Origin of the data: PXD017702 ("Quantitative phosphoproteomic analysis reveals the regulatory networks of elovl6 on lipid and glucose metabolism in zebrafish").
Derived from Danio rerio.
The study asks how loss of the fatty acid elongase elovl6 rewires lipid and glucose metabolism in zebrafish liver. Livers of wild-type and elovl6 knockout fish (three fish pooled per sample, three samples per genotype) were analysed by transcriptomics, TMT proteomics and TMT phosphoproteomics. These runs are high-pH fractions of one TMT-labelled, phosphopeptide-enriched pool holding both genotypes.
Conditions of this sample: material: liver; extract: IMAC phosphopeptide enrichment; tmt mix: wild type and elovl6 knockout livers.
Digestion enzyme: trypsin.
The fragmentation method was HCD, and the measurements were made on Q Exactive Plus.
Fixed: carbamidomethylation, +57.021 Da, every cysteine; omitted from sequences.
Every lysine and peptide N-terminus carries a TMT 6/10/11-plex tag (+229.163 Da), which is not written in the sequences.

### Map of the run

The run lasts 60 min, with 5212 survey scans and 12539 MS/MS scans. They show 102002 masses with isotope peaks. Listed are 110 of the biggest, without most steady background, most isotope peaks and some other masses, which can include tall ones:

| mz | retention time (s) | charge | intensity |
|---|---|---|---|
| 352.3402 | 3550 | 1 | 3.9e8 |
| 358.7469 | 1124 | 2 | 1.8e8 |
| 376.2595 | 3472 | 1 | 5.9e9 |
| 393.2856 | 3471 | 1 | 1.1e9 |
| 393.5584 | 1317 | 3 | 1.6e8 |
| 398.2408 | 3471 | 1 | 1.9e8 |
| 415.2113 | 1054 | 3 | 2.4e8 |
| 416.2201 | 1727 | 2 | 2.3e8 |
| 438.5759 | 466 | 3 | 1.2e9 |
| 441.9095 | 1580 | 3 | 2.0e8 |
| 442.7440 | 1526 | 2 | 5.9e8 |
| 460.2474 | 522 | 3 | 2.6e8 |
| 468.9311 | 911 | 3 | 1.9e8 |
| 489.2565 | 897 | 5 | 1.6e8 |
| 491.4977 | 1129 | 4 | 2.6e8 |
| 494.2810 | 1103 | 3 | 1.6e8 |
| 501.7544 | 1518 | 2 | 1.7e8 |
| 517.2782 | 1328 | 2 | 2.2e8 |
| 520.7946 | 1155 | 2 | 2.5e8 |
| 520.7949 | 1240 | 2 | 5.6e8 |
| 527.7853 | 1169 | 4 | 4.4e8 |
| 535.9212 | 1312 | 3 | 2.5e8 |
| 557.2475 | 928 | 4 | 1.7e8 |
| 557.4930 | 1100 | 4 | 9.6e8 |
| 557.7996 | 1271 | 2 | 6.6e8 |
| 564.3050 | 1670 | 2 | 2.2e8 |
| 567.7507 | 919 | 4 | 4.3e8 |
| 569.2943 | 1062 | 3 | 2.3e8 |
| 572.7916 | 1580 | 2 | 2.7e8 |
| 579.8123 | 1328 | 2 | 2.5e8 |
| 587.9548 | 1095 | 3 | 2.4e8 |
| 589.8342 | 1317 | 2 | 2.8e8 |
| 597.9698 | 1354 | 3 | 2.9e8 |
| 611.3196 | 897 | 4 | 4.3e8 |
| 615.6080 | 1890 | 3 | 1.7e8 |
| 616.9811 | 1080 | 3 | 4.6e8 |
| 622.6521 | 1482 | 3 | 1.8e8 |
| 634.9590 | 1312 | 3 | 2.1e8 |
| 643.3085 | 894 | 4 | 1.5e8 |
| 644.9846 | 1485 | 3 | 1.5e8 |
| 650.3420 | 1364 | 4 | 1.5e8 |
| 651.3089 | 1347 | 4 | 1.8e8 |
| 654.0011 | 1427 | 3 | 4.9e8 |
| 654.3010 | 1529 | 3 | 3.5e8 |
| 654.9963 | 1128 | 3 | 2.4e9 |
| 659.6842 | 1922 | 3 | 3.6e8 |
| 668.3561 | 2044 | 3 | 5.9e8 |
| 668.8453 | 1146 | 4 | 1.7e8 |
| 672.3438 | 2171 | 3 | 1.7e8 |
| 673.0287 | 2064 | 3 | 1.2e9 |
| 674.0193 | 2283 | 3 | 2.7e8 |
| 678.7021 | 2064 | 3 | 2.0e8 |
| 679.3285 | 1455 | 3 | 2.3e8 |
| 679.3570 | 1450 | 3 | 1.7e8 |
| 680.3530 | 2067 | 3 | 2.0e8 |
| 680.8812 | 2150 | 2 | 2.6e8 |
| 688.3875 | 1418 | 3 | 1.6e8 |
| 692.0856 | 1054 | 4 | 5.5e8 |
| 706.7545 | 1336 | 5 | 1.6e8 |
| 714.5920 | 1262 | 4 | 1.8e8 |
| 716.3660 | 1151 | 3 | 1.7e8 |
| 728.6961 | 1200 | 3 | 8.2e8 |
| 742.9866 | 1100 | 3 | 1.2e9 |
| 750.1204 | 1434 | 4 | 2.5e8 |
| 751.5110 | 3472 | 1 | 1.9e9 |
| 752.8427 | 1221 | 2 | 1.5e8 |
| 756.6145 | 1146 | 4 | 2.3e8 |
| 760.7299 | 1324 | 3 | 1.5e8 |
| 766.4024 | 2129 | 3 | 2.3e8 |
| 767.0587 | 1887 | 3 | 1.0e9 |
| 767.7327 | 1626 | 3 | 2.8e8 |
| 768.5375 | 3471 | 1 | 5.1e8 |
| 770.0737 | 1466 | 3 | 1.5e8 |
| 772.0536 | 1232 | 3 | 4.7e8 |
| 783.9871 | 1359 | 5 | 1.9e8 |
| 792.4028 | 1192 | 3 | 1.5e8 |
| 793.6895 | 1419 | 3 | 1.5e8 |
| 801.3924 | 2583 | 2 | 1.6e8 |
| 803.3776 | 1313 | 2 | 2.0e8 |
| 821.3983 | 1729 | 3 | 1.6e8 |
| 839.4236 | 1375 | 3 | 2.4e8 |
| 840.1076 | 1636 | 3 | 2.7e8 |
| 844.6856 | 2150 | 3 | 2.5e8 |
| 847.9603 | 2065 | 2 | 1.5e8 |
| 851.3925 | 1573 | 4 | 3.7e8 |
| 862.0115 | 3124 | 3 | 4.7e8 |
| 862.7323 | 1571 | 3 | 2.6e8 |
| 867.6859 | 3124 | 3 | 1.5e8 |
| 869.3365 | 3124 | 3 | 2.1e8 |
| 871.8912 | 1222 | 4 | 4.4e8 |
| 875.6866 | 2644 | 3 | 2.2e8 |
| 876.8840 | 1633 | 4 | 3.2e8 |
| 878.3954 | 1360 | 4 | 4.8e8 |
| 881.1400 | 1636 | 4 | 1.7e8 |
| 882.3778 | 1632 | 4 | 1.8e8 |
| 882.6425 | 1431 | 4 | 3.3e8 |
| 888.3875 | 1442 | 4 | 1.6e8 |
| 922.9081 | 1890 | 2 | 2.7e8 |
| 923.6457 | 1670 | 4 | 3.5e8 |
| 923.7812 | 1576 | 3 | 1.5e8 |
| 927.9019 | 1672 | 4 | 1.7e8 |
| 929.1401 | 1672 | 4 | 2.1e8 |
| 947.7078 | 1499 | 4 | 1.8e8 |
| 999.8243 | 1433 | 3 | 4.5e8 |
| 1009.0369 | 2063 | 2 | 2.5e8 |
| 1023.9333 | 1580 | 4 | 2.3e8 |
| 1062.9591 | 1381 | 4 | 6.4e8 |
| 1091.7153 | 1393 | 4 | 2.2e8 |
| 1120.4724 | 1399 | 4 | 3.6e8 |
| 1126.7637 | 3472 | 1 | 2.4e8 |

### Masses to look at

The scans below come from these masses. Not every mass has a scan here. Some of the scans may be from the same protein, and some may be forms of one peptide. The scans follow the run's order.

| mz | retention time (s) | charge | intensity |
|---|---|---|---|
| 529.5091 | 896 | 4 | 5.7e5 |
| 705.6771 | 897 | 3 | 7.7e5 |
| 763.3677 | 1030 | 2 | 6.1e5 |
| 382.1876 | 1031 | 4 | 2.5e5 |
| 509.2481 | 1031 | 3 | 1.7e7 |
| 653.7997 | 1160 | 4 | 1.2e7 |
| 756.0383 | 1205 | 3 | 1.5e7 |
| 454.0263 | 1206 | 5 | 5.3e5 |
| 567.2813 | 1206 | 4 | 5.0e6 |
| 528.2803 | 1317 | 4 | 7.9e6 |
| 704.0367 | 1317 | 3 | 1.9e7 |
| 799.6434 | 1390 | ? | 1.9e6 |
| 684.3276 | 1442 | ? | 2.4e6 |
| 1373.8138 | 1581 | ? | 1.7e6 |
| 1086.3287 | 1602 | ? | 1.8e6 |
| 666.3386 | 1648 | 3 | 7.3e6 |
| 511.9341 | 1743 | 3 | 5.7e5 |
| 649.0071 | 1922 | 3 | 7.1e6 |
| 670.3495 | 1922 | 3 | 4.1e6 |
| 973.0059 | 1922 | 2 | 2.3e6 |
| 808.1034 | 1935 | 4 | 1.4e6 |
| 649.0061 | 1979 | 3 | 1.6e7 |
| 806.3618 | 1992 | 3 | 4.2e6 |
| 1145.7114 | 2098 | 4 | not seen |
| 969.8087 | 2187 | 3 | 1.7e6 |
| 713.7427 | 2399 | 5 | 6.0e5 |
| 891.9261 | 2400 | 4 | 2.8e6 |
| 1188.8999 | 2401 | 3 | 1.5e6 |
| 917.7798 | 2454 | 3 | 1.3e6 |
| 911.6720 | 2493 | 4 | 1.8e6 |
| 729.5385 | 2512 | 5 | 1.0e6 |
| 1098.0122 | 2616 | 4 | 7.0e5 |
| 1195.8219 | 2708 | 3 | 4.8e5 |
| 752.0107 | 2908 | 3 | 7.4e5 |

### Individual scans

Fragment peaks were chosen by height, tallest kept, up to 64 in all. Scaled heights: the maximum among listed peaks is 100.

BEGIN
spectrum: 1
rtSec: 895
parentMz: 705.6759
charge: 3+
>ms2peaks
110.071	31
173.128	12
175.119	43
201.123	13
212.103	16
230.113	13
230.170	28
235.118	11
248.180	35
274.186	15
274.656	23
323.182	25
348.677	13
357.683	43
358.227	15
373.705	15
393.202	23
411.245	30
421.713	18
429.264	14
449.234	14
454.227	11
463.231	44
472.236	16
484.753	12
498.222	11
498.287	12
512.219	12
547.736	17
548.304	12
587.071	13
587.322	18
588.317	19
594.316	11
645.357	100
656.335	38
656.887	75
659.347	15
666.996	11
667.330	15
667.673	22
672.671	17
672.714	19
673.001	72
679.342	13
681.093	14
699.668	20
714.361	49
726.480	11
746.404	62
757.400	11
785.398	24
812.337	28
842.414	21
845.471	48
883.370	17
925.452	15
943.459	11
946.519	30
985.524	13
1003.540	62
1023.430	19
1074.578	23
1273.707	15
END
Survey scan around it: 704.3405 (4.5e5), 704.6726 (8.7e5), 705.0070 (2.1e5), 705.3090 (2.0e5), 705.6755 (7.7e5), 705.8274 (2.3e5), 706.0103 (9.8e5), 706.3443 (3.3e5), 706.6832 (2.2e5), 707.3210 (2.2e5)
Peak identities: 645.36 y5; 746.40 y6; 1003.54 y9; 714.36 b5-H3PO4; 845.47 y7; 175.12 y1; 110.07 immonium H; 946.52 y8; 411.25 y3; 812.34 b5; 230.17 tag ion; 323.18 y5^2+; 785.40 b6-H3PO4; 274.66 y4^2+; 1074.58 y10; 842.41 b7-H3PO4; 699.67 precursor-H2O^3+; 1023.43 b8-H2O; 588.32 y11^2+; 883.37 b6; 212.10 AGT-H2O internal; 358.23 b1; 373.71 y6^2+; 274.19 y2; 429.26 b2; 230.11 AGT internal; 201.12 TV internal; 985.52 y9-H2O; 548.30 y4; 173.13 TV-CO internal; 498.29 b3-H3PO4; 235.12 PH internal; 943.46 b8-H3PO4
Best candidate: QAS[+79.9663]TDAGTAGTVTPHHVR, 85% or QAST[+79.9663]DAGTAGTVTPHHVR, 10%
The site of the modification is ambiguous.
Protein: Transcriptional coactivator YAP1 (yap1, Q1L8J7)

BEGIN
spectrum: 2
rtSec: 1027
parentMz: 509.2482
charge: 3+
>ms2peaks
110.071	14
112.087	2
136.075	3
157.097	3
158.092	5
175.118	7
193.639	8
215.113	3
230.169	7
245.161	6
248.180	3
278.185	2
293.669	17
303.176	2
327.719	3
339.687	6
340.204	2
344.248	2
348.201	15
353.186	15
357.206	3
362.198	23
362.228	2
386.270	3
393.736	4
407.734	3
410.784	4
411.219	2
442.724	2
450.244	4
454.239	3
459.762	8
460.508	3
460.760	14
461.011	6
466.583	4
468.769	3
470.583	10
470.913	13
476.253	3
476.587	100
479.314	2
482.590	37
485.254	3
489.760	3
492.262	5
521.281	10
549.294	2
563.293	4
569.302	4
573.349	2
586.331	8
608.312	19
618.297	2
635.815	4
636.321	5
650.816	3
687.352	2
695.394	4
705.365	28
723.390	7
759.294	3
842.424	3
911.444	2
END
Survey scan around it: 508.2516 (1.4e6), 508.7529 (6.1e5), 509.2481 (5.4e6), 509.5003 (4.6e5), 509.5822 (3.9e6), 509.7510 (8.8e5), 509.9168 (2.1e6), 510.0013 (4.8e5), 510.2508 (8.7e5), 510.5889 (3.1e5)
Peak identities: 476.59 precursor-H3PO4^3+; 705.37 y7; 362.20 b4-H3PO4^2+; 608.31 y6; 293.67 b3-H3PO4^2+; 353.19 y7^2+; 110.07 immonium H; 521.28 y5; 586.33 b3-H3PO4; 193.64 b1^2+; 175.12 y1; 230.17 tag ion; 723.39 b4-H3PO4; 158.09 y1-NH3; 563.29 b8-H3PO4^2+; 450.24 y4; 842.42 y8; 386.27 b1; 454.24 b6-H3PO4^2+; 215.11 y2-NH3; 489.76 b7-H3PO4^2+; 303.18 y3; 911.44 y9-H3PO4; 112.09 immonium R-NH3; 687.35 y7-H2O
Best candidate: RMS[+79.9663]HPSAFAGR, 99%
Protein: Uncharacterized protein isoform X1 (zgc:65895, A0AC58JQU2)

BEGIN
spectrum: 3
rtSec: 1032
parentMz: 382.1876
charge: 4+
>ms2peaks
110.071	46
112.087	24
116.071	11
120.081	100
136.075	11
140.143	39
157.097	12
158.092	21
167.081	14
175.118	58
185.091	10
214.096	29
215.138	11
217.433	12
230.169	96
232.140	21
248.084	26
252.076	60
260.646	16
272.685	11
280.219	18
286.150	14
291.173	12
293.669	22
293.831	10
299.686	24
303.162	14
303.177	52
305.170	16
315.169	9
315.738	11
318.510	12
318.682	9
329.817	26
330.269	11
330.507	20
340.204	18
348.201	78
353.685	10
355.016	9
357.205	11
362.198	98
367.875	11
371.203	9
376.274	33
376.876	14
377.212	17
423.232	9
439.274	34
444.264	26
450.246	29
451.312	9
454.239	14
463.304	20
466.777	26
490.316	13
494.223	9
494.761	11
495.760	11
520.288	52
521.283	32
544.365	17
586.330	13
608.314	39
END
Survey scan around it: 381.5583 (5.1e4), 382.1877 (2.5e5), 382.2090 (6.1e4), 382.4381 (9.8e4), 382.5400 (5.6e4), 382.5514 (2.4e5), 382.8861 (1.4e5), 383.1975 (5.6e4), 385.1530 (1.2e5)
Same neutral mass as scan 2, at another charge and at about the same time. The peaks in common include that scan's y1, y3, y4, y5 and y6.
Peak identities: 120.08 immonium F; 362.20 b4-H3PO4^2+; 230.17 tag ion; 175.12 y1; 303.18 y3; 110.07 immonium H; 608.31 y6; 521.28 y5; 450.25 y4; 112.09 immonium R-NH3; 293.67 b3-H3PO4^2+; 232.14 y2; 158.09 y1-NH3; 286.15 y3-NH3; 454.24 b6-H3PO4^2+; 586.33 b3-H3PO4; 494.22 b6-H2O^2+
Best candidate: RMS[+79.9663]HPSAFAGR, 99%
Protein: Uncharacterized protein isoform X1 (zgc:65895, A0AC58JQU2)

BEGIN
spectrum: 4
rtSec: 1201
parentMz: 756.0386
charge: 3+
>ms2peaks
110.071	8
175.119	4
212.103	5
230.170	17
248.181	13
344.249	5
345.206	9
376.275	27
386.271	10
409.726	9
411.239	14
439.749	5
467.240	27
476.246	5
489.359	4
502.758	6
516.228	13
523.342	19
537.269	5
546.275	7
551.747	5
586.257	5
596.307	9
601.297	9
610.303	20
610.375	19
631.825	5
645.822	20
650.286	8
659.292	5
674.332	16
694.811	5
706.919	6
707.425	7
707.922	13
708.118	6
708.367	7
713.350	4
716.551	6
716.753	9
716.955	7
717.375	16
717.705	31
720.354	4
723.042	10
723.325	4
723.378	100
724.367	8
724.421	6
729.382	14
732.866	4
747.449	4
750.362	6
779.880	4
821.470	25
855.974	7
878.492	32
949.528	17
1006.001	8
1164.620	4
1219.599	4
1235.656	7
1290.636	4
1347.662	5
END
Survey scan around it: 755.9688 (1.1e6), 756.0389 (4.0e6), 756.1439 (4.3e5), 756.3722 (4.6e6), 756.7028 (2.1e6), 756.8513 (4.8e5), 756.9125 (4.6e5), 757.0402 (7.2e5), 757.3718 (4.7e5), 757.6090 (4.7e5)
Peak identities: 723.38 precursor-H3PO4^3+; 878.49 y6; 467.24 b6-H3PO4^2+; 376.28 y1; 821.47 y5; 610.30 b9-H3PO4^2+; 645.82 b10-H3PO4^2+; 610.38 y3; 523.34 y2; 230.17 tag ion; 949.53 y7; 674.33 b11-H3PO4^2+; 411.24 y5^2+; 516.23 b6^2+; 386.27 b1; 345.21 b4-H3PO4^2+; 409.73 b5-H3PO4^2+; 110.07 immonium H; 650.29 b9-H2O^2+; 546.28 b8-H3PO4^2+; 1235.66 y10; 750.36 precursor-NH3^3+; 502.76 b7-H3PO4^2+; 724.42 y4; 694.81 b10^2+; 439.75 y6^2+; 551.75 b7^2+; 659.29 b9^2+; 1347.66 b11-H3PO4; 212.10 PN internal; 586.26 b8-H2O^2+; 779.88 b13-H3PO4^2+; 1164.62 y9; 1219.60 b9-H3PO4; 723.33 b11^2+; 1290.64 b10-H3PO4
Best candidate: RHPS[+79.9663]EDASQAGPNSFK, 99%
Protein: mRNA (2'-O-methyladenosine-N(6)-)-methyltransferase (pcif1, A0A0R4IKJ1)

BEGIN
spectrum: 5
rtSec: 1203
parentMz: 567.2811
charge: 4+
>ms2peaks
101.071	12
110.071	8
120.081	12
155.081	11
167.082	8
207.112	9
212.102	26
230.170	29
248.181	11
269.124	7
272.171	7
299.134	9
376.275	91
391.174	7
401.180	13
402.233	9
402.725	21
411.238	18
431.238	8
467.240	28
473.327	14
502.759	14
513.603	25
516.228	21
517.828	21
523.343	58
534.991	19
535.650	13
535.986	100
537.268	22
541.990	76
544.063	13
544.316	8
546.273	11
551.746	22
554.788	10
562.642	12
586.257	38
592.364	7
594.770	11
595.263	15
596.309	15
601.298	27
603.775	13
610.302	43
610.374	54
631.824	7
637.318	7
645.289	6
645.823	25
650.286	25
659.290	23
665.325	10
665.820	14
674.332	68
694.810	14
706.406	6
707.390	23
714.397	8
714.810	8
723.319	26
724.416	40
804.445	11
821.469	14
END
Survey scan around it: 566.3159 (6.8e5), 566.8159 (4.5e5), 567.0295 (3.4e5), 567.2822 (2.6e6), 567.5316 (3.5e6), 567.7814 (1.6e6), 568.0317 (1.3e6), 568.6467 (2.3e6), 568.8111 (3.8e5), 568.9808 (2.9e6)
The same neutral mass as scan 4, in a different charge state and at about the same time. Recurring here: that scan's b10^2+, b11^2+, y1, y2, y3, y4, y5 and y5^2+.
Peak identities: 376.28 y1; 674.33 b11-H3PO4^2+; 523.34 y2; 610.37 y3; 610.30 b9-H3PO4^2+; 724.42 y4; 586.26 b8-H2O^2+; 230.17 tag ion; 467.24 b6-H3PO4^2+; 723.32 b11^2+; 212.10 PN internal; 650.29 b9-H2O^2+; 645.82 b10-H3PO4^2+; 707.39 y4-NH3; 659.29 b9^2+; 551.75 b7^2+; 516.23 b6^2+; 402.73 y5-NH3^2+; 411.24 y5^2+; 595.26 b8^2+; 502.76 b7-H3PO4^2+; 821.47 y5; 694.81 b10^2+; 101.07 immonium Q; 120.08 immonium F; 804.45 y5-NH3; 546.27 b8-H3PO4^2+; 155.08 GP internal; 299.13 PNS internal; 402.23 y5-H2O^2+; 110.07 immonium H; 714.81 b11-NH3^2+; 431.24 y6-NH3^2+; 592.36 y3-H2O; 269.12 GPN internal; 706.41 y4-H2O
Best candidate: RHPS[+79.9663]EDASQAGPNSFK, 99%
Protein: mRNA (2'-O-methyladenosine-N(6)-)-methyltransferase (pcif1, A0A0R4IKJ1)

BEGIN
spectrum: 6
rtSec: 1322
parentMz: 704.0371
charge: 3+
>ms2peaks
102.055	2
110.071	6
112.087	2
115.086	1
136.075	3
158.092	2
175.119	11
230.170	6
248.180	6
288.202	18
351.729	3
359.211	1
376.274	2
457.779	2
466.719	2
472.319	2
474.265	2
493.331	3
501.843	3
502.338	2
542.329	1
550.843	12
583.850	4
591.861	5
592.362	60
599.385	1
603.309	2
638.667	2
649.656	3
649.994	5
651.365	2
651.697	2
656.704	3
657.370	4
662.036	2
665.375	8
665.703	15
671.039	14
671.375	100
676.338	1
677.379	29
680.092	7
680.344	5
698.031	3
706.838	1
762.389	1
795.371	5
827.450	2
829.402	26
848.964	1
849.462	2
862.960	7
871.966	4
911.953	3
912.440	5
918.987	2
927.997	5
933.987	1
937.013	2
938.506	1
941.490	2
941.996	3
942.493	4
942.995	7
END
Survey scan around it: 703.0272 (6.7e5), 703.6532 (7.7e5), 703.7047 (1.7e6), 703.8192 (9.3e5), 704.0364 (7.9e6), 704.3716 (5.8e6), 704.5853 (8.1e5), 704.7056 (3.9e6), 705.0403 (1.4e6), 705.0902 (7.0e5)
Peak identities: 671.38 precursor-H3PO4^3+; 592.36 b6-H3PO4^2+; 829.40 y7; 288.20 y2; 550.84 b5^2+; 175.12 y1; 862.96 b11-H3PO4^2+; 230.17 tag ion; 912.44 y8-H3PO4; 493.33 b4^2+; 698.03 precursor-H2O^3+; 911.95 b11^2+; 603.31 y5; 474.27 y4; 827.45 y12-H3PO4^2+; 102.06 immonium E; 112.09 immonium R-NH3; 158.09 y1-NH3; 542.33 b5-NH3^2+; 359.21 b1
Best candidate: ELKRDT[+79.9663]PEEGELR, 99%
Protein: cyclin-dependent kinase (cdk11b, A0A8M3BC62)

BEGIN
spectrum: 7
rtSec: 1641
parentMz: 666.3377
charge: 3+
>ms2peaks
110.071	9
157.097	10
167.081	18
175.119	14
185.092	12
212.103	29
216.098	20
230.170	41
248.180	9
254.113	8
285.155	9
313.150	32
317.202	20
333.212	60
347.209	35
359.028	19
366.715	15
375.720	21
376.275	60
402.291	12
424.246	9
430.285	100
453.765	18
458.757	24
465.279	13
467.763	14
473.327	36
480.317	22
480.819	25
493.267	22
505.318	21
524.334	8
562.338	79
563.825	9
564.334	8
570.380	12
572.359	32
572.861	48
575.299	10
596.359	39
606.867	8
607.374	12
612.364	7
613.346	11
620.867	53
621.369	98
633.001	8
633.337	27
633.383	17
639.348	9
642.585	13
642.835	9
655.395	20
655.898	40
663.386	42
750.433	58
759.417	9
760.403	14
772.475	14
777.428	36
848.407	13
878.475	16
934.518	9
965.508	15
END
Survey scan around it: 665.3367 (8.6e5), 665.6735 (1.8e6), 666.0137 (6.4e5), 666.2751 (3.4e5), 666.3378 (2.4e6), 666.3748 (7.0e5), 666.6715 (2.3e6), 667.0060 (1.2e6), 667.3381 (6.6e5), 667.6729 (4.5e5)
Peak identities: 430.29 b2; 562.34 y3; 376.28 y1; 750.43 b6-H3PO4; 663.39 y4; 230.17 tag ion; 596.36 b4-H3PO4; 777.43 y5; 505.32 y2; 317.20 b1; 878.48 y6; 965.51 y7; 760.40 y5-NH3; 848.41 b6; 402.29 a2; 575.30 y9^2+; 934.52 b8-H3PO4; 759.42 y5-H2O
Best candidate: SLPS[+79.9663]PGPSSTNTGEK, 99%
Protein: mRNA (2'-O-methyladenosine-N(6)-)-methyltransferase (pcif1, A0A0R4IKJ1)

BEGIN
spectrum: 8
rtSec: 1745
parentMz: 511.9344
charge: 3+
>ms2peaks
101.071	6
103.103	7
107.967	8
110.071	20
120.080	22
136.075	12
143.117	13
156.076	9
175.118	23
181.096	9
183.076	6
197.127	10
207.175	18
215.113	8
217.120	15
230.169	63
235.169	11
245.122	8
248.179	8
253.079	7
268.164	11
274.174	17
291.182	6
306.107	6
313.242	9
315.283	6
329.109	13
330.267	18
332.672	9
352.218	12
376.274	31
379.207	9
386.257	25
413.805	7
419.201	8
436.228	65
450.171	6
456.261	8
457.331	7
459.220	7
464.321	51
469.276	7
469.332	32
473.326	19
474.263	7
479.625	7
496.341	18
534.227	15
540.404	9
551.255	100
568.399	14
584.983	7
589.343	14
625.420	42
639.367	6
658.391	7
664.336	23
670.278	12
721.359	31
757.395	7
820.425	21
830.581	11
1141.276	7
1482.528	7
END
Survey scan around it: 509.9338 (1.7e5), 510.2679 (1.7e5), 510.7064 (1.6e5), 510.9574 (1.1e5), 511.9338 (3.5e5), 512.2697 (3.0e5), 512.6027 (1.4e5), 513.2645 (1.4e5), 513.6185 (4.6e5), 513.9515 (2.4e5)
Peak identities: none made
Best candidate: unknown

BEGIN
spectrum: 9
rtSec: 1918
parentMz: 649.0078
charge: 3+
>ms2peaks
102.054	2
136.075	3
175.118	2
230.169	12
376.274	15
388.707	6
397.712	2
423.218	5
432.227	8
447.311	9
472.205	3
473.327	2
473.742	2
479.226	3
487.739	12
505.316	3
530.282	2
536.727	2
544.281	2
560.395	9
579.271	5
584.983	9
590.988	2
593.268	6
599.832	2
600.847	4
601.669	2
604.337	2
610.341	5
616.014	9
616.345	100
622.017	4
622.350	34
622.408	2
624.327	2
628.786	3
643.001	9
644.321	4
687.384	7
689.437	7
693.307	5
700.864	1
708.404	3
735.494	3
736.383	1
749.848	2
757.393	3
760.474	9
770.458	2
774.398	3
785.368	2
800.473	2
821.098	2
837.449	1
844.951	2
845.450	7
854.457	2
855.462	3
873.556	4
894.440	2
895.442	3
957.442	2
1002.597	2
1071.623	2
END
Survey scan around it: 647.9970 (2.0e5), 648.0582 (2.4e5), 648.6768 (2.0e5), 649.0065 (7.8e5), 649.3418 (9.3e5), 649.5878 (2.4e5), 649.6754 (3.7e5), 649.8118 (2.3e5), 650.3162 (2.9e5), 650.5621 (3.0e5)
Peak identities: 616.35 precursor-H3PO4^3+; 376.27 y1; 230.17 tag ion; 487.74 b7-H3PO4^2+; 447.31 y2; 560.40 y3; 760.47 y5; 643.00 precursor-H2O^3+; 432.23 b2; 689.44 y4; 388.71 b5^2+; 593.27 b8^2+; 693.31 b10^2+; 423.22 b6-H3PO4^2+; 644.32 b10-H3PO4^2+; 873.56 y6; 708.40 y11-H3PO4^2+; 628.79 b9^2+; 757.39 y11^2+; 472.21 b6^2+; 544.28 b8-H3PO4^2+; 1002.60 y7; 749.85 b11^2+; 536.73 b7^2+; 1071.62 y8-H3PO4; 102.05 immonium E; 785.37 b12^2+; 700.86 b11-H3PO4^2+; 736.38 b12-H3PO4^2+
Best candidate: SDTSRS[+79.9663]ELAELAK, 95%
Protein: Pre-mRNA-splicing factor SYF1 (xab2, Q1LY92)

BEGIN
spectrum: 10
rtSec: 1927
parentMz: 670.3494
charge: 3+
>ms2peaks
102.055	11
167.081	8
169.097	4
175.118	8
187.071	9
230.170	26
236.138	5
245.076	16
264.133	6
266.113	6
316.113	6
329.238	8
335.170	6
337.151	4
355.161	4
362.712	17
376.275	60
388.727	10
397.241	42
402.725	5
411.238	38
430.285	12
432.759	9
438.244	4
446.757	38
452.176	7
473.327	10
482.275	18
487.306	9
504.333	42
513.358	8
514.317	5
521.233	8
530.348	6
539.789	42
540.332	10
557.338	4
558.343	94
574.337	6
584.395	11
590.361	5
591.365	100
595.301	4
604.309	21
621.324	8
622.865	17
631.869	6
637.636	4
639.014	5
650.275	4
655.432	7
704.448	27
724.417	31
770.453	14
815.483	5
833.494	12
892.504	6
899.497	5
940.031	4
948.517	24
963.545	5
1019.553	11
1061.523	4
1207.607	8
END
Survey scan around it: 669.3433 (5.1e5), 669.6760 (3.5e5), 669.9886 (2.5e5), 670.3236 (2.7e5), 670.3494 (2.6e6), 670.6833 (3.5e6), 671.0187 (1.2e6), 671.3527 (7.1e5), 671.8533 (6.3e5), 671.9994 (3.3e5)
Peak identities: 591.37 y3; 558.34 b3; 376.28 y1; 504.33 y2; 724.42 b5-H3PO4; 704.45 y4; 230.17 tag ion; 948.52 y6; 245.08 DE internal; 430.29 b2; 833.49 y5; 1019.55 y7; 102.06 immonium E; 540.33 b3-H2O; 187.07 AD internal; 487.31 y2-NH3; 1207.61 b10-H3PO4; 329.24 b1; 530.35 a3; 574.34 y3-NH3; 316.11 ADE internal; 892.50 b7-H3PO4; 963.55 b8-H3PO4; 815.48 y5-H2O; 1061.52 b8; 355.16 PAAD internal; 169.10 PA internal
Best candidate: VTQPS[+79.9663]PAADELSQK, 99%
Protein: BSD domain-containing protein 1 (bsdc1, A2BIJ3)

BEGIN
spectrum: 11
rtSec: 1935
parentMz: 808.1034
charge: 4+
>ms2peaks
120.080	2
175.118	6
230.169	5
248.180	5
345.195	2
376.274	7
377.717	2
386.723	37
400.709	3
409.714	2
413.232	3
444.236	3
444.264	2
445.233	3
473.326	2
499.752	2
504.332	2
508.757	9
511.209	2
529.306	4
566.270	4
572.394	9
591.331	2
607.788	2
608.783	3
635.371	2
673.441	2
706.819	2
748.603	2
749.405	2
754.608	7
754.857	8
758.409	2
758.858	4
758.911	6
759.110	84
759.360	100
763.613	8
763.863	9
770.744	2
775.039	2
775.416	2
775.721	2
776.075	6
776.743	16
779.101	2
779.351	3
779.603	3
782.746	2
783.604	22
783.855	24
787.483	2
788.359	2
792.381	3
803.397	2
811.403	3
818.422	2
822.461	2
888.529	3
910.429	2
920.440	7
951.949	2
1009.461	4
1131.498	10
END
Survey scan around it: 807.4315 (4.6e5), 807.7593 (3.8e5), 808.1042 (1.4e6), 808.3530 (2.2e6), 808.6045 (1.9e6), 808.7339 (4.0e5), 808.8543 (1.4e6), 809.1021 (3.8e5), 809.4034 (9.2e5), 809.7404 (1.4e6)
Peak identities: 386.72 y7^2+; 783.86 precursor-H3PO4^4+ M+1; 783.60 precursor-H3PO4^4+; 508.76 y9^2+; 175.12 y1; 230.17 tag ion; 529.31 y5; 566.27 y10^2+; 444.24 y8^2+; 345.20 b1; 607.79 y11-H3PO4^2+; 444.26 b2; 591.33 b3; 120.08 immonium F; 818.42 b6-H3PO4; 910.43 b16-H3PO4^2+; 499.75 y9-H2O^2+; 377.72 y7-H2O^2+; 749.41 b5
Best candidate: DVFGTS[+79.9663]AAAEATRDEST[+79.9663]DEDSRPGSLR, 65% or DVFGTS[+79.9663]AAAEATRDES[+79.9663]TDEDSRPGSLR, 10% or DVFGT[+79.9663]SAAAEATRDEST[+79.9663]DEDSRPGSLR, 5%
The site of the modification is ambiguous.
Protein: Insulin receptor substrate 2-B (irs4b, A0A8M3B1G1), if the peptide is right

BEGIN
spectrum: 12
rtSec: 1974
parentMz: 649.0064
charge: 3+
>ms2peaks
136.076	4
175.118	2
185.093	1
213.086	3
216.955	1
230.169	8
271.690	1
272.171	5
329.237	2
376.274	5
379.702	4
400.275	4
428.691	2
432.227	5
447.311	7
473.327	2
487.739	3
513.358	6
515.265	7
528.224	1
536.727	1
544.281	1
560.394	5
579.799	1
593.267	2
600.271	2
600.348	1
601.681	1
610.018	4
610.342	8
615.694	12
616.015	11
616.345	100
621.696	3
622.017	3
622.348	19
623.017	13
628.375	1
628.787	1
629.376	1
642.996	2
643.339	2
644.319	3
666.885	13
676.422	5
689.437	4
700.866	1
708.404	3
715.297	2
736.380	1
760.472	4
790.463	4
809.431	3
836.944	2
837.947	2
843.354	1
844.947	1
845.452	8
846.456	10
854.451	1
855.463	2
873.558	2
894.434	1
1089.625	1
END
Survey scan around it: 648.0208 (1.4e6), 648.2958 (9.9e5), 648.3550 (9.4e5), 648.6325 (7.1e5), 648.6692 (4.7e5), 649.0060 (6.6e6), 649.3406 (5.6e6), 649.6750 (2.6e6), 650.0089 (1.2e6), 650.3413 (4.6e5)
Same precursor as scan 9. A modification may sit on another residue here, which would move the fragments between the two sites. Shared peaks include scan 9's b8^2+, b9^2+, y1, y2, y3, y4, y5 and y6.
Peak identities: 616.35 precursor-H3PO4^3+; 666.89 y10^2+; 230.17 tag ion; 515.27 b3-H3PO4; 447.31 y2; 432.23 b2; 560.39 y3; 376.27 y1; 379.70 b5-H3PO4^2+; 760.47 y5; 689.44 y4; 708.40 y11-H3PO4^2+; 644.32 b10-H3PO4^2+; 487.74 b7-H3PO4^2+; 873.56 y6; 428.69 b5^2+; 643.00 precursor-H2O^3+; 593.27 b8^2+; 536.73 b7^2+; 1089.63 y8; 628.79 b9^2+; 579.80 b9-H3PO4^2+; 736.38 b12-H3PO4^2+; 544.28 b8-H3PO4^2+; 700.87 b11-H3PO4^2+
Best candidate: SDT[+79.9663]SRSELAELAK, 80% or SDTS[+79.9663]RSELAELAK, 20%
The site of the modification is ambiguous.
Protein: Pre-mRNA-splicing factor SYF1 (xab2, Q1LY92)

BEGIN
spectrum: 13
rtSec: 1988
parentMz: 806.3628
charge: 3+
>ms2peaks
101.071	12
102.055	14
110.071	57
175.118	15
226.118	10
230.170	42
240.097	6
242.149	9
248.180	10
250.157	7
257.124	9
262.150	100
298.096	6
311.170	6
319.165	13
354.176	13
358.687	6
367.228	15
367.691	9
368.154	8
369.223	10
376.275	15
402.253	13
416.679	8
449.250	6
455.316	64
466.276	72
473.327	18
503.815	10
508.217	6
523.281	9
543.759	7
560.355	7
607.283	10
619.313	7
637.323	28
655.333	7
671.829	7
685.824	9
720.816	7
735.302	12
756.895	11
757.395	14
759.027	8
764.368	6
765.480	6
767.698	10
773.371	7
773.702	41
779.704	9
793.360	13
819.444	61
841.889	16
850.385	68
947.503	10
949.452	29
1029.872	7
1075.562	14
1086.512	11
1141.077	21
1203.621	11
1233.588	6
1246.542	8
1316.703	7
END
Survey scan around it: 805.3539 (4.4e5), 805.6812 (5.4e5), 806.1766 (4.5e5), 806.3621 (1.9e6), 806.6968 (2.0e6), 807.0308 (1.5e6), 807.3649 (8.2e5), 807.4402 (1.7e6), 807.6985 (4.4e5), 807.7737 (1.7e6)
Peak identities: 262.15 y2; 850.39 y7; 110.07 immonium H; 230.17 tag ion; 773.70 precursor-H3PO4^3+; 949.45 y8; 637.32 b4-H3PO4; 841.89 y14^2+; 175.12 y1; 367.23 b1; 102.06 immonium E; 319.17 b4-H3PO4^2+; 793.36 y6; 735.30 b4; 1086.51 y9; 607.28 y5; 523.28 b3-H3PO4; 367.69 b5-H3PO4^2+; 685.82 b10-H3PO4^2+; 1246.54 y10; 368.15 b4^2+; 416.68 b5^2+; 543.76 y9^2+; 508.22 y4; 1233.59 b9-H3PO4; 298.10 CH internal
Best candidate: HS[+79.9663]SNPPLECHVGWVMDSR, 70% or HSS[+79.9663]NPPLECHVGWVMDSR, 30%
The site of the modification is ambiguous.
Protein: La-related protein 1B isoform X1 (larp1b, A0AB32TBB5)

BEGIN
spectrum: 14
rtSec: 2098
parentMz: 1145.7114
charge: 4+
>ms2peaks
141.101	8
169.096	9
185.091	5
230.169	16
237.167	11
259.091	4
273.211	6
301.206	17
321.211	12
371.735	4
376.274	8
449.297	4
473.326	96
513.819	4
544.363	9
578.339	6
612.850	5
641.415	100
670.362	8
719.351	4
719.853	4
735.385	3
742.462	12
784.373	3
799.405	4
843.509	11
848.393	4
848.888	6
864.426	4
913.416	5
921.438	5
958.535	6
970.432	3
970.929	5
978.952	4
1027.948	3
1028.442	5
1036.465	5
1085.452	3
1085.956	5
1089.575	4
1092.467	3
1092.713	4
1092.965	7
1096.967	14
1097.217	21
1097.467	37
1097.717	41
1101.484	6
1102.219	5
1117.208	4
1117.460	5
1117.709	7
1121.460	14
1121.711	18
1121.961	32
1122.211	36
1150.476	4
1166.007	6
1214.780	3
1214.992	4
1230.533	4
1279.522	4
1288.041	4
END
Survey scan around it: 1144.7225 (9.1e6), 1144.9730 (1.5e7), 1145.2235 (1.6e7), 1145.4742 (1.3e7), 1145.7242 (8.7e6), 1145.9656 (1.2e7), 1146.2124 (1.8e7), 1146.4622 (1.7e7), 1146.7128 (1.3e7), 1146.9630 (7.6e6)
Peak identities: none made
Best candidate: none found

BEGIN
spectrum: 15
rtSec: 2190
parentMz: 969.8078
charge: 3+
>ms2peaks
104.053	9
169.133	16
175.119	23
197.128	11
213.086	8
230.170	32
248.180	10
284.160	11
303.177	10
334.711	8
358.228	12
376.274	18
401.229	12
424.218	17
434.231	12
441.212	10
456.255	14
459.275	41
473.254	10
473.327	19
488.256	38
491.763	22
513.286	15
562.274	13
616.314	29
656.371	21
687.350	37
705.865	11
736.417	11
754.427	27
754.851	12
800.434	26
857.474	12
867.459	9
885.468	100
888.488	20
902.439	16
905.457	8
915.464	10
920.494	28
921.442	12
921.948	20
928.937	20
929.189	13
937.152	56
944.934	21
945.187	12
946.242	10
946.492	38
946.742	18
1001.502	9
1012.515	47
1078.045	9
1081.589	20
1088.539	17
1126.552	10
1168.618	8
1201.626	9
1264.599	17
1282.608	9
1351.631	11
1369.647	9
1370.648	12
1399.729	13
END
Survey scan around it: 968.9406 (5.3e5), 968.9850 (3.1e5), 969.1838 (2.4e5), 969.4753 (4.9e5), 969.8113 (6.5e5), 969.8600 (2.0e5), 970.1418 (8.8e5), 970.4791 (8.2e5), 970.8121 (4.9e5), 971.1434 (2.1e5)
Peak identities: 885.47 b6; 1012.52 y9; 459.28 b2; 488.26 y4; 687.35 y6; 230.17 tag ion; 616.31 y5; 754.43 b5; 800.43 y7; 175.12 y1; 1081.59 b8; 169.13 PV-CO internal; 1370.65 y13-H2O M+1; 857.47 a6; 358.23 b1; 736.42 b5-H2O; 197.13 PV internal; 284.16 PVS internal; 303.18 y2; 915.46 y8; 1126.55 y10; 1369.65 y13-H2O; 1282.61 y12-H2O; 104.05 immonium M; 867.46 b6-H2O; 1168.62 b9; 213.09 PD internal
Best candidate: QTPPTMPVSGT[+79.9663]LSSSNPDLAQGQQR picked at isotope +1, 90%

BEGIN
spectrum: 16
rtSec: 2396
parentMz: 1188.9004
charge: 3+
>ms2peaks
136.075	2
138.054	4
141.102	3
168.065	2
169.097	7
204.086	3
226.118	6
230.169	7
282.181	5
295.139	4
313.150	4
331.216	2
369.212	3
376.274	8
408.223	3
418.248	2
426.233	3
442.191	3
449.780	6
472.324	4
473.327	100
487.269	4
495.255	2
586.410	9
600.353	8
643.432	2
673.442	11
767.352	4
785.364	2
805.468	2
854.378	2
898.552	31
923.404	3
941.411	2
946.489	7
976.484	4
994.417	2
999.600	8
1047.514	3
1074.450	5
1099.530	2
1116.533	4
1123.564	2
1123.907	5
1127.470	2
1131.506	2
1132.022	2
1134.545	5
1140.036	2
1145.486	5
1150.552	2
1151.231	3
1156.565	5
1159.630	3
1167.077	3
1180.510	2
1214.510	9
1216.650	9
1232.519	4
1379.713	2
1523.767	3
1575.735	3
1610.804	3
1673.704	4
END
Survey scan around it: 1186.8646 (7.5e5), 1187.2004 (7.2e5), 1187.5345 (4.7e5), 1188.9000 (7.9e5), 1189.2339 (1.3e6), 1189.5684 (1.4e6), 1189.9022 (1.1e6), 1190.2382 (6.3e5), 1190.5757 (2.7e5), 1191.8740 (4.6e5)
Peak identities: 473.33 y2; 898.55 y6; 673.44 y4; 1214.51 b10-H2O; 1216.65 y9; 586.41 y3; 600.35 b4-H3PO4; 999.60 y7; 376.27 y1; 946.49 y16^2+; 169.10 AP internal; 230.17 tag ion; 226.12 PQ internal; 449.78 y6^2+; 1074.45 b8; 1145.49 b9; 282.18 PAL internal; 1134.55 b10-H3PO4; 487.27 b3-H3PO4; 295.14 PQS-H2O internal; 976.48 b8-H3PO4; 313.15 PQS internal; 1232.52 b10; 1673.70 b15; 767.35 b5-H2O; 1610.80 y13; 1047.51 b9-H3PO4; 1575.74 b15-H3PO4; 1167.08 y21^2+; 369.21 PALS internal; 426.23 PQSL internal; 141.10 AP-CO internal; 1159.63 y8; 442.19 PSEGA internal; 1523.77 y12; 854.38 b6-H2O; 1379.71 y10; 136.08 immonium Y; 418.25 b2; 941.41 b7-H2O; 1127.47 b9-H2O; 331.22 b1; 785.36 b5
Best candidate: TSS[+79.9663]ISSSN[+0.9840]ASPSEGAPALSGSYGCTPQSLPK, 90%
Protein: La-related protein 1B isoform X1 (larp1b, A0AB32TBB5)

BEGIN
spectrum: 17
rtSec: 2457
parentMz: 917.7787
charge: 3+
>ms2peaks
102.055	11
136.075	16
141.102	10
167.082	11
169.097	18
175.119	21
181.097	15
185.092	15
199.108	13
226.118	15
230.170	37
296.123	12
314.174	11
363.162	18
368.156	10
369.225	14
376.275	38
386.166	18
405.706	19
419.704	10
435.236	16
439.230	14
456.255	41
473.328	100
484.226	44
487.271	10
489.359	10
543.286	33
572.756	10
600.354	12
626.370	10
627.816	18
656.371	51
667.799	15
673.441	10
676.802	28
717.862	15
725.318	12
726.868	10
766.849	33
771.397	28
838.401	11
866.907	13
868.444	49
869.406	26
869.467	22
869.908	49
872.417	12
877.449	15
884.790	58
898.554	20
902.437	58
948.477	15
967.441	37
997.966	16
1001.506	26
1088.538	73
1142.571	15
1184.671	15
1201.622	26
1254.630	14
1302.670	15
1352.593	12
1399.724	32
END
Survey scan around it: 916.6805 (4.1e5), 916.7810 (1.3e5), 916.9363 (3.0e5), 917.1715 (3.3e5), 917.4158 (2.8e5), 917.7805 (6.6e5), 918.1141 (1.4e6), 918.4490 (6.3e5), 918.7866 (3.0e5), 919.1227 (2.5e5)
Peak identities: 1088.54 y10; 902.44 y8; 656.37 y6; 484.23 b6^2+; 456.26 y4; 230.17 tag ion; 967.44 b6; 543.29 y5; 766.85 b12-H2O^2+; 1399.72 y13; 676.80 b10^2+; 771.40 y7; 1001.51 y9; 1201.62 y11; 869.47 b6-H3PO4; 175.12 y1; 386.17 PSSN internal; 627.82 b10-H3PO4^2+; 363.16 b4^2+; 435.24 b6-H3PO4^2+; 185.09 PS internal; 181.10 PT-H2O internal; 667.80 b10-H2O^2+; 1302.67 y12; 1254.63 b10-H3PO4; 439.23 y4-NH3; 866.91 b14-H2O^2+; 199.11 PT internal; 725.32 b4; 1352.59 b10; 838.40 b5; 167.08 PS-H2O internal; 314.17 b4-H3PO4^2+; 102.06 immonium E; 419.70 b5^2+; 726.87 b12-H3PO4^2+
Best candidate: RGS[+79.9663]DIEPSSNPTLSVMDISPPSR, 99%
Protein: Mitogen-activated protein kinase kinase kinase 2 (map3k2, E7F683)

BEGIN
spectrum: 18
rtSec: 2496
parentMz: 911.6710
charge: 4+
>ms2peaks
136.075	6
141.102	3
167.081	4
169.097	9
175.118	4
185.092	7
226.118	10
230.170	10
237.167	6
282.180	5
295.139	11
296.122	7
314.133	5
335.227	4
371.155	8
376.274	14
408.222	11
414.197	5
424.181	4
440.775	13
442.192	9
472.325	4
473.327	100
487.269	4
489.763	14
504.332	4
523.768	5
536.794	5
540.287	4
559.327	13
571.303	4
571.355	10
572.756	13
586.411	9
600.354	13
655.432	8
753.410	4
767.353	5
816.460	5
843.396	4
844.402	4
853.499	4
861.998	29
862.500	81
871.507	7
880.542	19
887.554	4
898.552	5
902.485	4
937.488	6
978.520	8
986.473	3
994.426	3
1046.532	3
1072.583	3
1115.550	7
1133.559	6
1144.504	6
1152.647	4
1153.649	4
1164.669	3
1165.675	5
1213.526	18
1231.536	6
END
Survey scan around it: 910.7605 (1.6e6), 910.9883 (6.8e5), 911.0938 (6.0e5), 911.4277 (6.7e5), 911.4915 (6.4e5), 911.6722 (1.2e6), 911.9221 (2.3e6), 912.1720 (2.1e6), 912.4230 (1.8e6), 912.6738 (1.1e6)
Peak identities: 473.33 y2; 880.54 y6-H3PO4; 1213.53 b10-H2O; 489.76 y6^2+; 376.27 y1; 440.78 y6-H3PO4^2+; 600.35 b4-H3PO4; 226.12 PQ internal; 230.17 tag ion; 169.10 AP internal; 586.41 y3; 442.19 PSEGA internal; 978.52 y6; 655.43 y4-H3PO4; 371.16 PSEG internal; 296.12 PSE-H2O internal; 185.09 SP internal; 136.08 immonium Y; 1144.50 b9; 1231.54 b10; 937.49 y16-H3PO4^2+; 1133.56 b10-H3PO4; 237.17 y2^2+; 282.18 PAL internal; 767.35 b5-H2O; 314.13 PSE internal; 167.08 SP-H2O internal; 487.27 b3-H3PO4; 753.41 y4; 540.29 y7^2+; 141.10 AP-CO internal; 1046.53 b9-H3PO4; 986.47 y16^2+
Best candidate: TS[+79.9663]SISSSNASPSEGAPALSGSYGCTPQS[+79.9663]LPK, 35% or TSS[+79.9663]ISSSNASPSEGAPALSGSYGCTPQS[+79.9663]LPK, 35% or T[+79.9663]SSISSSNASPSEGAPALSGSYGCTPQS[+79.9663]LPK, 10%
The site of the modification is ambiguous.
Protein: La-related protein 1B isoform X1 (larp1b, A0AB32TBB5), if the peptide is right

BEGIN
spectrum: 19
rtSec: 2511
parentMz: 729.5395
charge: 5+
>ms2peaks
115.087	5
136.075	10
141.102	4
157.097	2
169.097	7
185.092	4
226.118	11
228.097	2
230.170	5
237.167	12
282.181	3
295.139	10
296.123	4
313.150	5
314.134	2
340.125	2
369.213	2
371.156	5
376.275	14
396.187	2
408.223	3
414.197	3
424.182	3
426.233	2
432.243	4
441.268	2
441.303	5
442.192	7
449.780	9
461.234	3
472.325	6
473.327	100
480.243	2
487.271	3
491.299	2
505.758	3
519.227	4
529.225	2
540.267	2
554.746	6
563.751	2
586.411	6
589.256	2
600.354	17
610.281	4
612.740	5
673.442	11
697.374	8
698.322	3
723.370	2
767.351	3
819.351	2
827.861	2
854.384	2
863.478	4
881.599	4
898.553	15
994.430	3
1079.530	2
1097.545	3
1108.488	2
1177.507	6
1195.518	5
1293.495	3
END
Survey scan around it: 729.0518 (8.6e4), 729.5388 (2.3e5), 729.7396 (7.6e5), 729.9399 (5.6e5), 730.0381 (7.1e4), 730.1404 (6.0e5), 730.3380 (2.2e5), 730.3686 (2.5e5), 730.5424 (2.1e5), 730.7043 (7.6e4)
Peak identities: 473.33 y2; 600.35 b4-H3PO4; 898.55 y6; 376.28 y1; 237.17 y2^2+; 673.44 y4; 226.12 PQ internal; 295.14 PQS-H2O internal; 136.08 immonium Y; 449.78 y6^2+; 169.10 AP internal; 442.19 PSEGA internal; 586.41 y3; 313.15 PQS internal; 230.17 tag ion; 371.16 PSEG internal; 185.09 SP internal; 141.10 AP-CO internal; 296.12 PSE-H2O internal; 487.27 b3-H3PO4; 767.35 b5-H3PO4; 1293.50 b10-H2O; 282.18 PAL internal; 414.20 TPQS internal; 314.13 PSE internal; 491.30 y7-H2O^2+; 369.21 PALS internal; 426.23 PQSL internal; 854.38 b6-H3PO4; 157.10 SP-CO internal; 441.27 y6-NH3^2+
Best candidate: TS[+79.9663]SIS[+79.9663]SSNASPSEGAPALSGSYGCTPQSLPK, 25% or TSS[+79.9663]IS[+79.9663]SSNASPSEGAPALSGSYGCTPQSLPK, 20% or TS[+79.9663]SISS[+79.9663]SNASPSEGAPALSGSYGCTPQSLPK, 15% or TSS[+79.9663]ISS[+79.9663]SNASPSEGAPALSGSYGCTPQSLPK, 10%
The site of the modification is ambiguous.
Protein: La-related protein 1B isoform X1 (larp1b, A0AB32TBB5), if the peptide is right

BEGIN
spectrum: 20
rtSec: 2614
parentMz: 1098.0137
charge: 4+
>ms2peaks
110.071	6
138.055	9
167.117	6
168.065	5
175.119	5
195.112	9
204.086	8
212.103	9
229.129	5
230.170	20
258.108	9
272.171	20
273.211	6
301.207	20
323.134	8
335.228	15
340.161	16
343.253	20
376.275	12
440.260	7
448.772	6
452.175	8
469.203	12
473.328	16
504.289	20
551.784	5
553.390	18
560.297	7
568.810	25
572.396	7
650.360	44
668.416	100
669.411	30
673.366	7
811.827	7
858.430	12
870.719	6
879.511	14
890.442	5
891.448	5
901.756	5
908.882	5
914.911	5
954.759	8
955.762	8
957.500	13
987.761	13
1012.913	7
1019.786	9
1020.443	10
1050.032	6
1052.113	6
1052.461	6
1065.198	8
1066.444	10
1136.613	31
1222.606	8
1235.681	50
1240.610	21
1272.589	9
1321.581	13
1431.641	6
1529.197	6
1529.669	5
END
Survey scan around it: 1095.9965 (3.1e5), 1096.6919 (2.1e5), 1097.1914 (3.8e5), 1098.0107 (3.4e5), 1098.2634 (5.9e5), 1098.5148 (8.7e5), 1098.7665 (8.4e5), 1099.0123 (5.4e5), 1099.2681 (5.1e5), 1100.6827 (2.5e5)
Peak identities: 668.42 b4; 1235.68 b9; 1136.61 b8; 1240.61 y12; 343.25 b1; 230.17 tag ion; 272.17 y2; 553.39 b3; 340.16 PNQ internal; 879.51 b6; 957.50 y9; 469.20 PNQE internal; 858.43 y8; 212.10 PN internal; 258.11 QE internal; 195.11 PP internal; 1222.61 y12-H2O; 440.26 y4-H2O; 1431.64 y27-H3PO4^2+; 110.07 immonium H; 1052.11 y29^3+; 167.12 PP-CO internal; 175.12 y1
Best candidate: LPIDPNQEVPPPPPCQTDDSSM[+15.9949]AHS[+79.9663]LPADVPESSSVPR, 45% or LPIDPNQEVPPPPPCQTDDSS[+79.9663]M[+15.9949]AHSLPADVPESSSVPR, 20% or LPIDPNQEVPPPPPCQTDDS[+79.9663]SM[+15.9949]AHSLPADVPESSSVPR, 15% or LPIDPNQEVPPPPPCQT[+79.9663]DDSSM[+15.9949]AHSLPADVPESSSVPR, 10%
The site of the modification is ambiguous.
Protein: La-related protein 1B isoform X1 (larp1b, A0AB32TBB5)

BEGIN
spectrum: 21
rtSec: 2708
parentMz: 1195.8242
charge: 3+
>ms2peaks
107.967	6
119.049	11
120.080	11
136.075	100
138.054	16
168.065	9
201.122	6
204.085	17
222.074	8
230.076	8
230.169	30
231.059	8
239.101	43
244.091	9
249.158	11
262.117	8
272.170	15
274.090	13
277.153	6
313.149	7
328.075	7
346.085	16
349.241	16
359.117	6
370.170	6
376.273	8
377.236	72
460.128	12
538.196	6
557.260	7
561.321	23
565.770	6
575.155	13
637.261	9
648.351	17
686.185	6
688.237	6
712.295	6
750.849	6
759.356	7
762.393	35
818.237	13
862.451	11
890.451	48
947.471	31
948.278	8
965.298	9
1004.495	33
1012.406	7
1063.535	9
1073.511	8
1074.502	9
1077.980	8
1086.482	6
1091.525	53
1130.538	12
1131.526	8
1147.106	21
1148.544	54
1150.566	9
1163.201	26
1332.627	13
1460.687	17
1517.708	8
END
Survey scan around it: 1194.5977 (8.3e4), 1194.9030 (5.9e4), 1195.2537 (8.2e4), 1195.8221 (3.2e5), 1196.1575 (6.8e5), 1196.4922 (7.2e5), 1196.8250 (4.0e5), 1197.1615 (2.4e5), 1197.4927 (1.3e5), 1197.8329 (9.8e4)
Peak identities: 136.08 immonium Y; 377.24 b1; 1148.54 b10; 1091.53 b9; 890.45 b6; 239.10 y2; 762.39 b5; 1004.50 b8; 947.47 b7; 230.17 tag ion; 561.32 b3; 1460.69 b13; 648.35 b4; 349.24 a1; 346.09 DDD internal; 1332.63 b12; 460.13 DNDD internal; 1130.54 b10-H2O; 249.16 LY-CO internal; 862.45 a6; 120.08 immonium F; 1074.50 b9-NH3; 1063.54 a9; 244.09 NE internal; 1517.71 b14; 1131.53 b10-NH3; 1073.51 b9-H2O; 231.06 DD internal; 230.08 DN internal; 262.12 FN internal; 313.15 PSQ internal; 277.15 LY internal; 359.12 NED internal; 370.17 GPSQ internal
Best candidate: FPSSNQGGSGPSQGSS[+79.9663]GGGGGNVFNEDNDDDLYG, 50% or FPSSNQGGSGPSQGS[+79.9663]SGGGGGNVFNEDNDDDLYG, 35%
The site of the modification is ambiguous.
Protein: Transitional endoplasmic reticulum ATPase (vcp, Q7ZU99)

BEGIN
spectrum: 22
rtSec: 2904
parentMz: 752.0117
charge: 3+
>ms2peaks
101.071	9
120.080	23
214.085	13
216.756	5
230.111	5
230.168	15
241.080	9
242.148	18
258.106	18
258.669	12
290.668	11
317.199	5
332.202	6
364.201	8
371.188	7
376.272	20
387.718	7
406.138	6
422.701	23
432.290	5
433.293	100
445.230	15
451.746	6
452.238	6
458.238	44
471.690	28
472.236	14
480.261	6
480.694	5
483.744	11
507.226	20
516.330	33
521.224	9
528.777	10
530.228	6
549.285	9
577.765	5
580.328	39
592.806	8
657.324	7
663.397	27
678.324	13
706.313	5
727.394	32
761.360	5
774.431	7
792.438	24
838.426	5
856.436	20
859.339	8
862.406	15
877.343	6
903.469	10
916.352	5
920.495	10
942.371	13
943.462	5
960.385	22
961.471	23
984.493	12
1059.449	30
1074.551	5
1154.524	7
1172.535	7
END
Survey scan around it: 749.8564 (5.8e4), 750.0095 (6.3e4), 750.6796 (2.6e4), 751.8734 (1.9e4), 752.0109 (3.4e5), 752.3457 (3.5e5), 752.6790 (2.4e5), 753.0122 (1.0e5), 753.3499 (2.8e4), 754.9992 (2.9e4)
Peak identities: 433.29 y2; 580.33 y3; 516.33 y3-CH4SO; 727.39 y4; 1059.45 b7-H3PO4; 663.40 y4-CH4SO; 792.44 y5-CH4SO; 120.08 immonium F; 960.39 b6-H3PO4; 376.27 y1; 856.44 y5; 242.15 LQ internal; 258.11 QE internal; 230.17 tag ion; 678.32 b4-H3PO4; 984.49 y6; 258.67 y3-CH4SO^2+; 290.67 y3^2+; 483.74 y6-H2O^2+; 920.50 y6-CH4SO; 101.07 immonium Q; 549.29 b3-H3PO4; 364.20 y4^2+; 859.34 b5-H2O; 371.19 LQE internal; 1172.54 b8-H3PO4; 332.20 y4-CH4SO^2+; 480.26 b2; 877.34 b5; 838.43 y5-H2O; 317.20 b1; 230.11 QE-CO internal
Best candidate: SYS[+79.9663]ETT[+79.9663]VLQEFM[+15.9949]GK, 70% or SYS[+79.9663]ET[+79.9663]TVLQEFM[+15.9949]GK, 20%
The site of the modification is ambiguous.
Protein: Bile salt export pump (abcb11b, A0A8M1RNN7)

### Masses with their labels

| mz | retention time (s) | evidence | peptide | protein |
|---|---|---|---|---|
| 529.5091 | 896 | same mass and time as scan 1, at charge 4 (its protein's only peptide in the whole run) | QAS[+79.9663]TDAGTAGTVTPHHVR (site uncertain) | yap1 (rests on one peptide) |
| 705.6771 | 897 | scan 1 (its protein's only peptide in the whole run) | QAS[+79.9663]TDAGTAGTVTPHHVR (site uncertain) | yap1 (rests on one peptide) |
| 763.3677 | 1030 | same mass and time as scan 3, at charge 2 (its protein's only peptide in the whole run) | RMS[+79.9663]HPSAFAGR | Uncharacterized protein isoform X1 (A0AC58JQU2) (rests on one peptide) |
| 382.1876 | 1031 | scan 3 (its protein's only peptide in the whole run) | RMS[+79.9663]HPSAFAGR | Uncharacterized protein isoform X1 (A0AC58JQU2) (rests on one peptide) |
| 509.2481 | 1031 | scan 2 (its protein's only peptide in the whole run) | RMS[+79.9663]HPSAFAGR | Uncharacterized protein isoform X1 (A0AC58JQU2) (rests on one peptide) |
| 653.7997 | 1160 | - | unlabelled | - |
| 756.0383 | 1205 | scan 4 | RHPS[+79.9663]EDASQAGPNSFK | pcif1 |
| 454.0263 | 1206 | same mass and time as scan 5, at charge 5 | RHPS[+79.9663]EDASQAGPNSFK | pcif1 |
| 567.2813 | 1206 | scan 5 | RHPS[+79.9663]EDASQAGPNSFK | pcif1 |
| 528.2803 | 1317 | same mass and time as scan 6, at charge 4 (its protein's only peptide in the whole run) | ELKRDT[+79.9663]PEEGELR | cdk11b (rests on one peptide) |
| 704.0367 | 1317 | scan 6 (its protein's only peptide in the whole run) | ELKRDT[+79.9663]PEEGELR | cdk11b (rests on one peptide) |
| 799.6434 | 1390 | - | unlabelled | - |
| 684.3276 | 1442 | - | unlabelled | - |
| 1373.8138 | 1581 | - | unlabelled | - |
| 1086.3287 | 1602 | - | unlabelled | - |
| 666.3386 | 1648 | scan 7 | SLPS[+79.9663]PGPSSTNTGEK | pcif1 |
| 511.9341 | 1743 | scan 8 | unlabelled | - |
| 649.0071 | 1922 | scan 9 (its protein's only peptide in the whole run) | SDTSRS[+79.9663]ELAELAK | xab2 (rests on one peptide) |
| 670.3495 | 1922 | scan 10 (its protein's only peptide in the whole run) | VTQPS[+79.9663]PAADELSQK | bsdc1 (rests on one peptide) |
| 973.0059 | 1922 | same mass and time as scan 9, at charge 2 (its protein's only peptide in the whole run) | SDTSRS[+79.9663]ELAELAK | xab2 (rests on one peptide) |
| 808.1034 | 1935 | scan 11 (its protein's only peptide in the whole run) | DVFGTS[+79.9663]AAAEATRDEST[+79.9663]DEDSRPGSLR (uncertain) | irs4b, if the peptide is right (rests on one peptide) |
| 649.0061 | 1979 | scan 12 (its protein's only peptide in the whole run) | SDT[+79.9663]SRSELAELAK (site uncertain) | xab2 (rests on one peptide) |
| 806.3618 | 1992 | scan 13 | HS[+79.9663]SNPPLECHVGWVMDSR (site uncertain) | larp1b |
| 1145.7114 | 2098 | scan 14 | unlabelled | - |
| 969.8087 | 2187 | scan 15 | QTPPTMPVSGT[+79.9663]LSSSNPDLAQGQQR picked at isotope +1 | - |
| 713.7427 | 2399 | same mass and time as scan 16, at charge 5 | TSS[+79.9663]ISSSN[+0.9840]ASPSEGAPALSGSYGCTPQSLPK | larp1b |
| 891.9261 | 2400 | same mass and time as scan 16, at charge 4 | TSS[+79.9663]ISSSN[+0.9840]ASPSEGAPALSGSYGCTPQSLPK | larp1b |
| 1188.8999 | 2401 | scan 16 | TSS[+79.9663]ISSSN[+0.9840]ASPSEGAPALSGSYGCTPQSLPK | larp1b |
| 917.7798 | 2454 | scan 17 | RGS[+79.9663]DIEPSSNPTLSVMDISPPSR | map3k2 |
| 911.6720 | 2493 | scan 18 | TS[+79.9663]SISSSNASPSEGAPALSGSYGCTPQS[+79.9663]LPK (only a guess) | larp1b, if the peptide is right |
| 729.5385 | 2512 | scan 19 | TS[+79.9663]SIS[+79.9663]SSNASPSEGAPALSGSYGCTPQSLPK (only a guess) | larp1b, if the peptide is right |
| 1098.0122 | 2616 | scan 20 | LPIDPNQEVPPPPPCQTDDSSM[+15.9949]AHS[+79.9663]LPADVPESSSVPR (site uncertain) | larp1b |
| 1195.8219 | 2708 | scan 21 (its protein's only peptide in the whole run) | FPSSNQGGSGPSQGSS[+79.9663]GGGGGNVFNEDNDDDLYG (site uncertain) | vcp (rests on one peptide) |
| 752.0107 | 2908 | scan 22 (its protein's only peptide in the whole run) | SYS[+79.9663]ETT[+79.9663]VLQEFM[+15.9949]GK (site uncertain) | abcb11b (rests on one peptide) |

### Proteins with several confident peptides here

- Scans 4, 5 and 7: 2 peptides of mRNA (2'-O-methyladenosine-N(6)-)-methyltransferase (pcif1, A0A0R4IKJ1). These scans cover residues 111-126 and 678-692 of its 721 residues.
- Scans 13, 16 and 20: 3 peptides of La-related protein 1B isoform X1 (larp1b, A0AB32TBB5). These scans cover residues 715-752, 794-811 and 817-847 of its 1129 residues. Scans 18 and 19 may belong here too.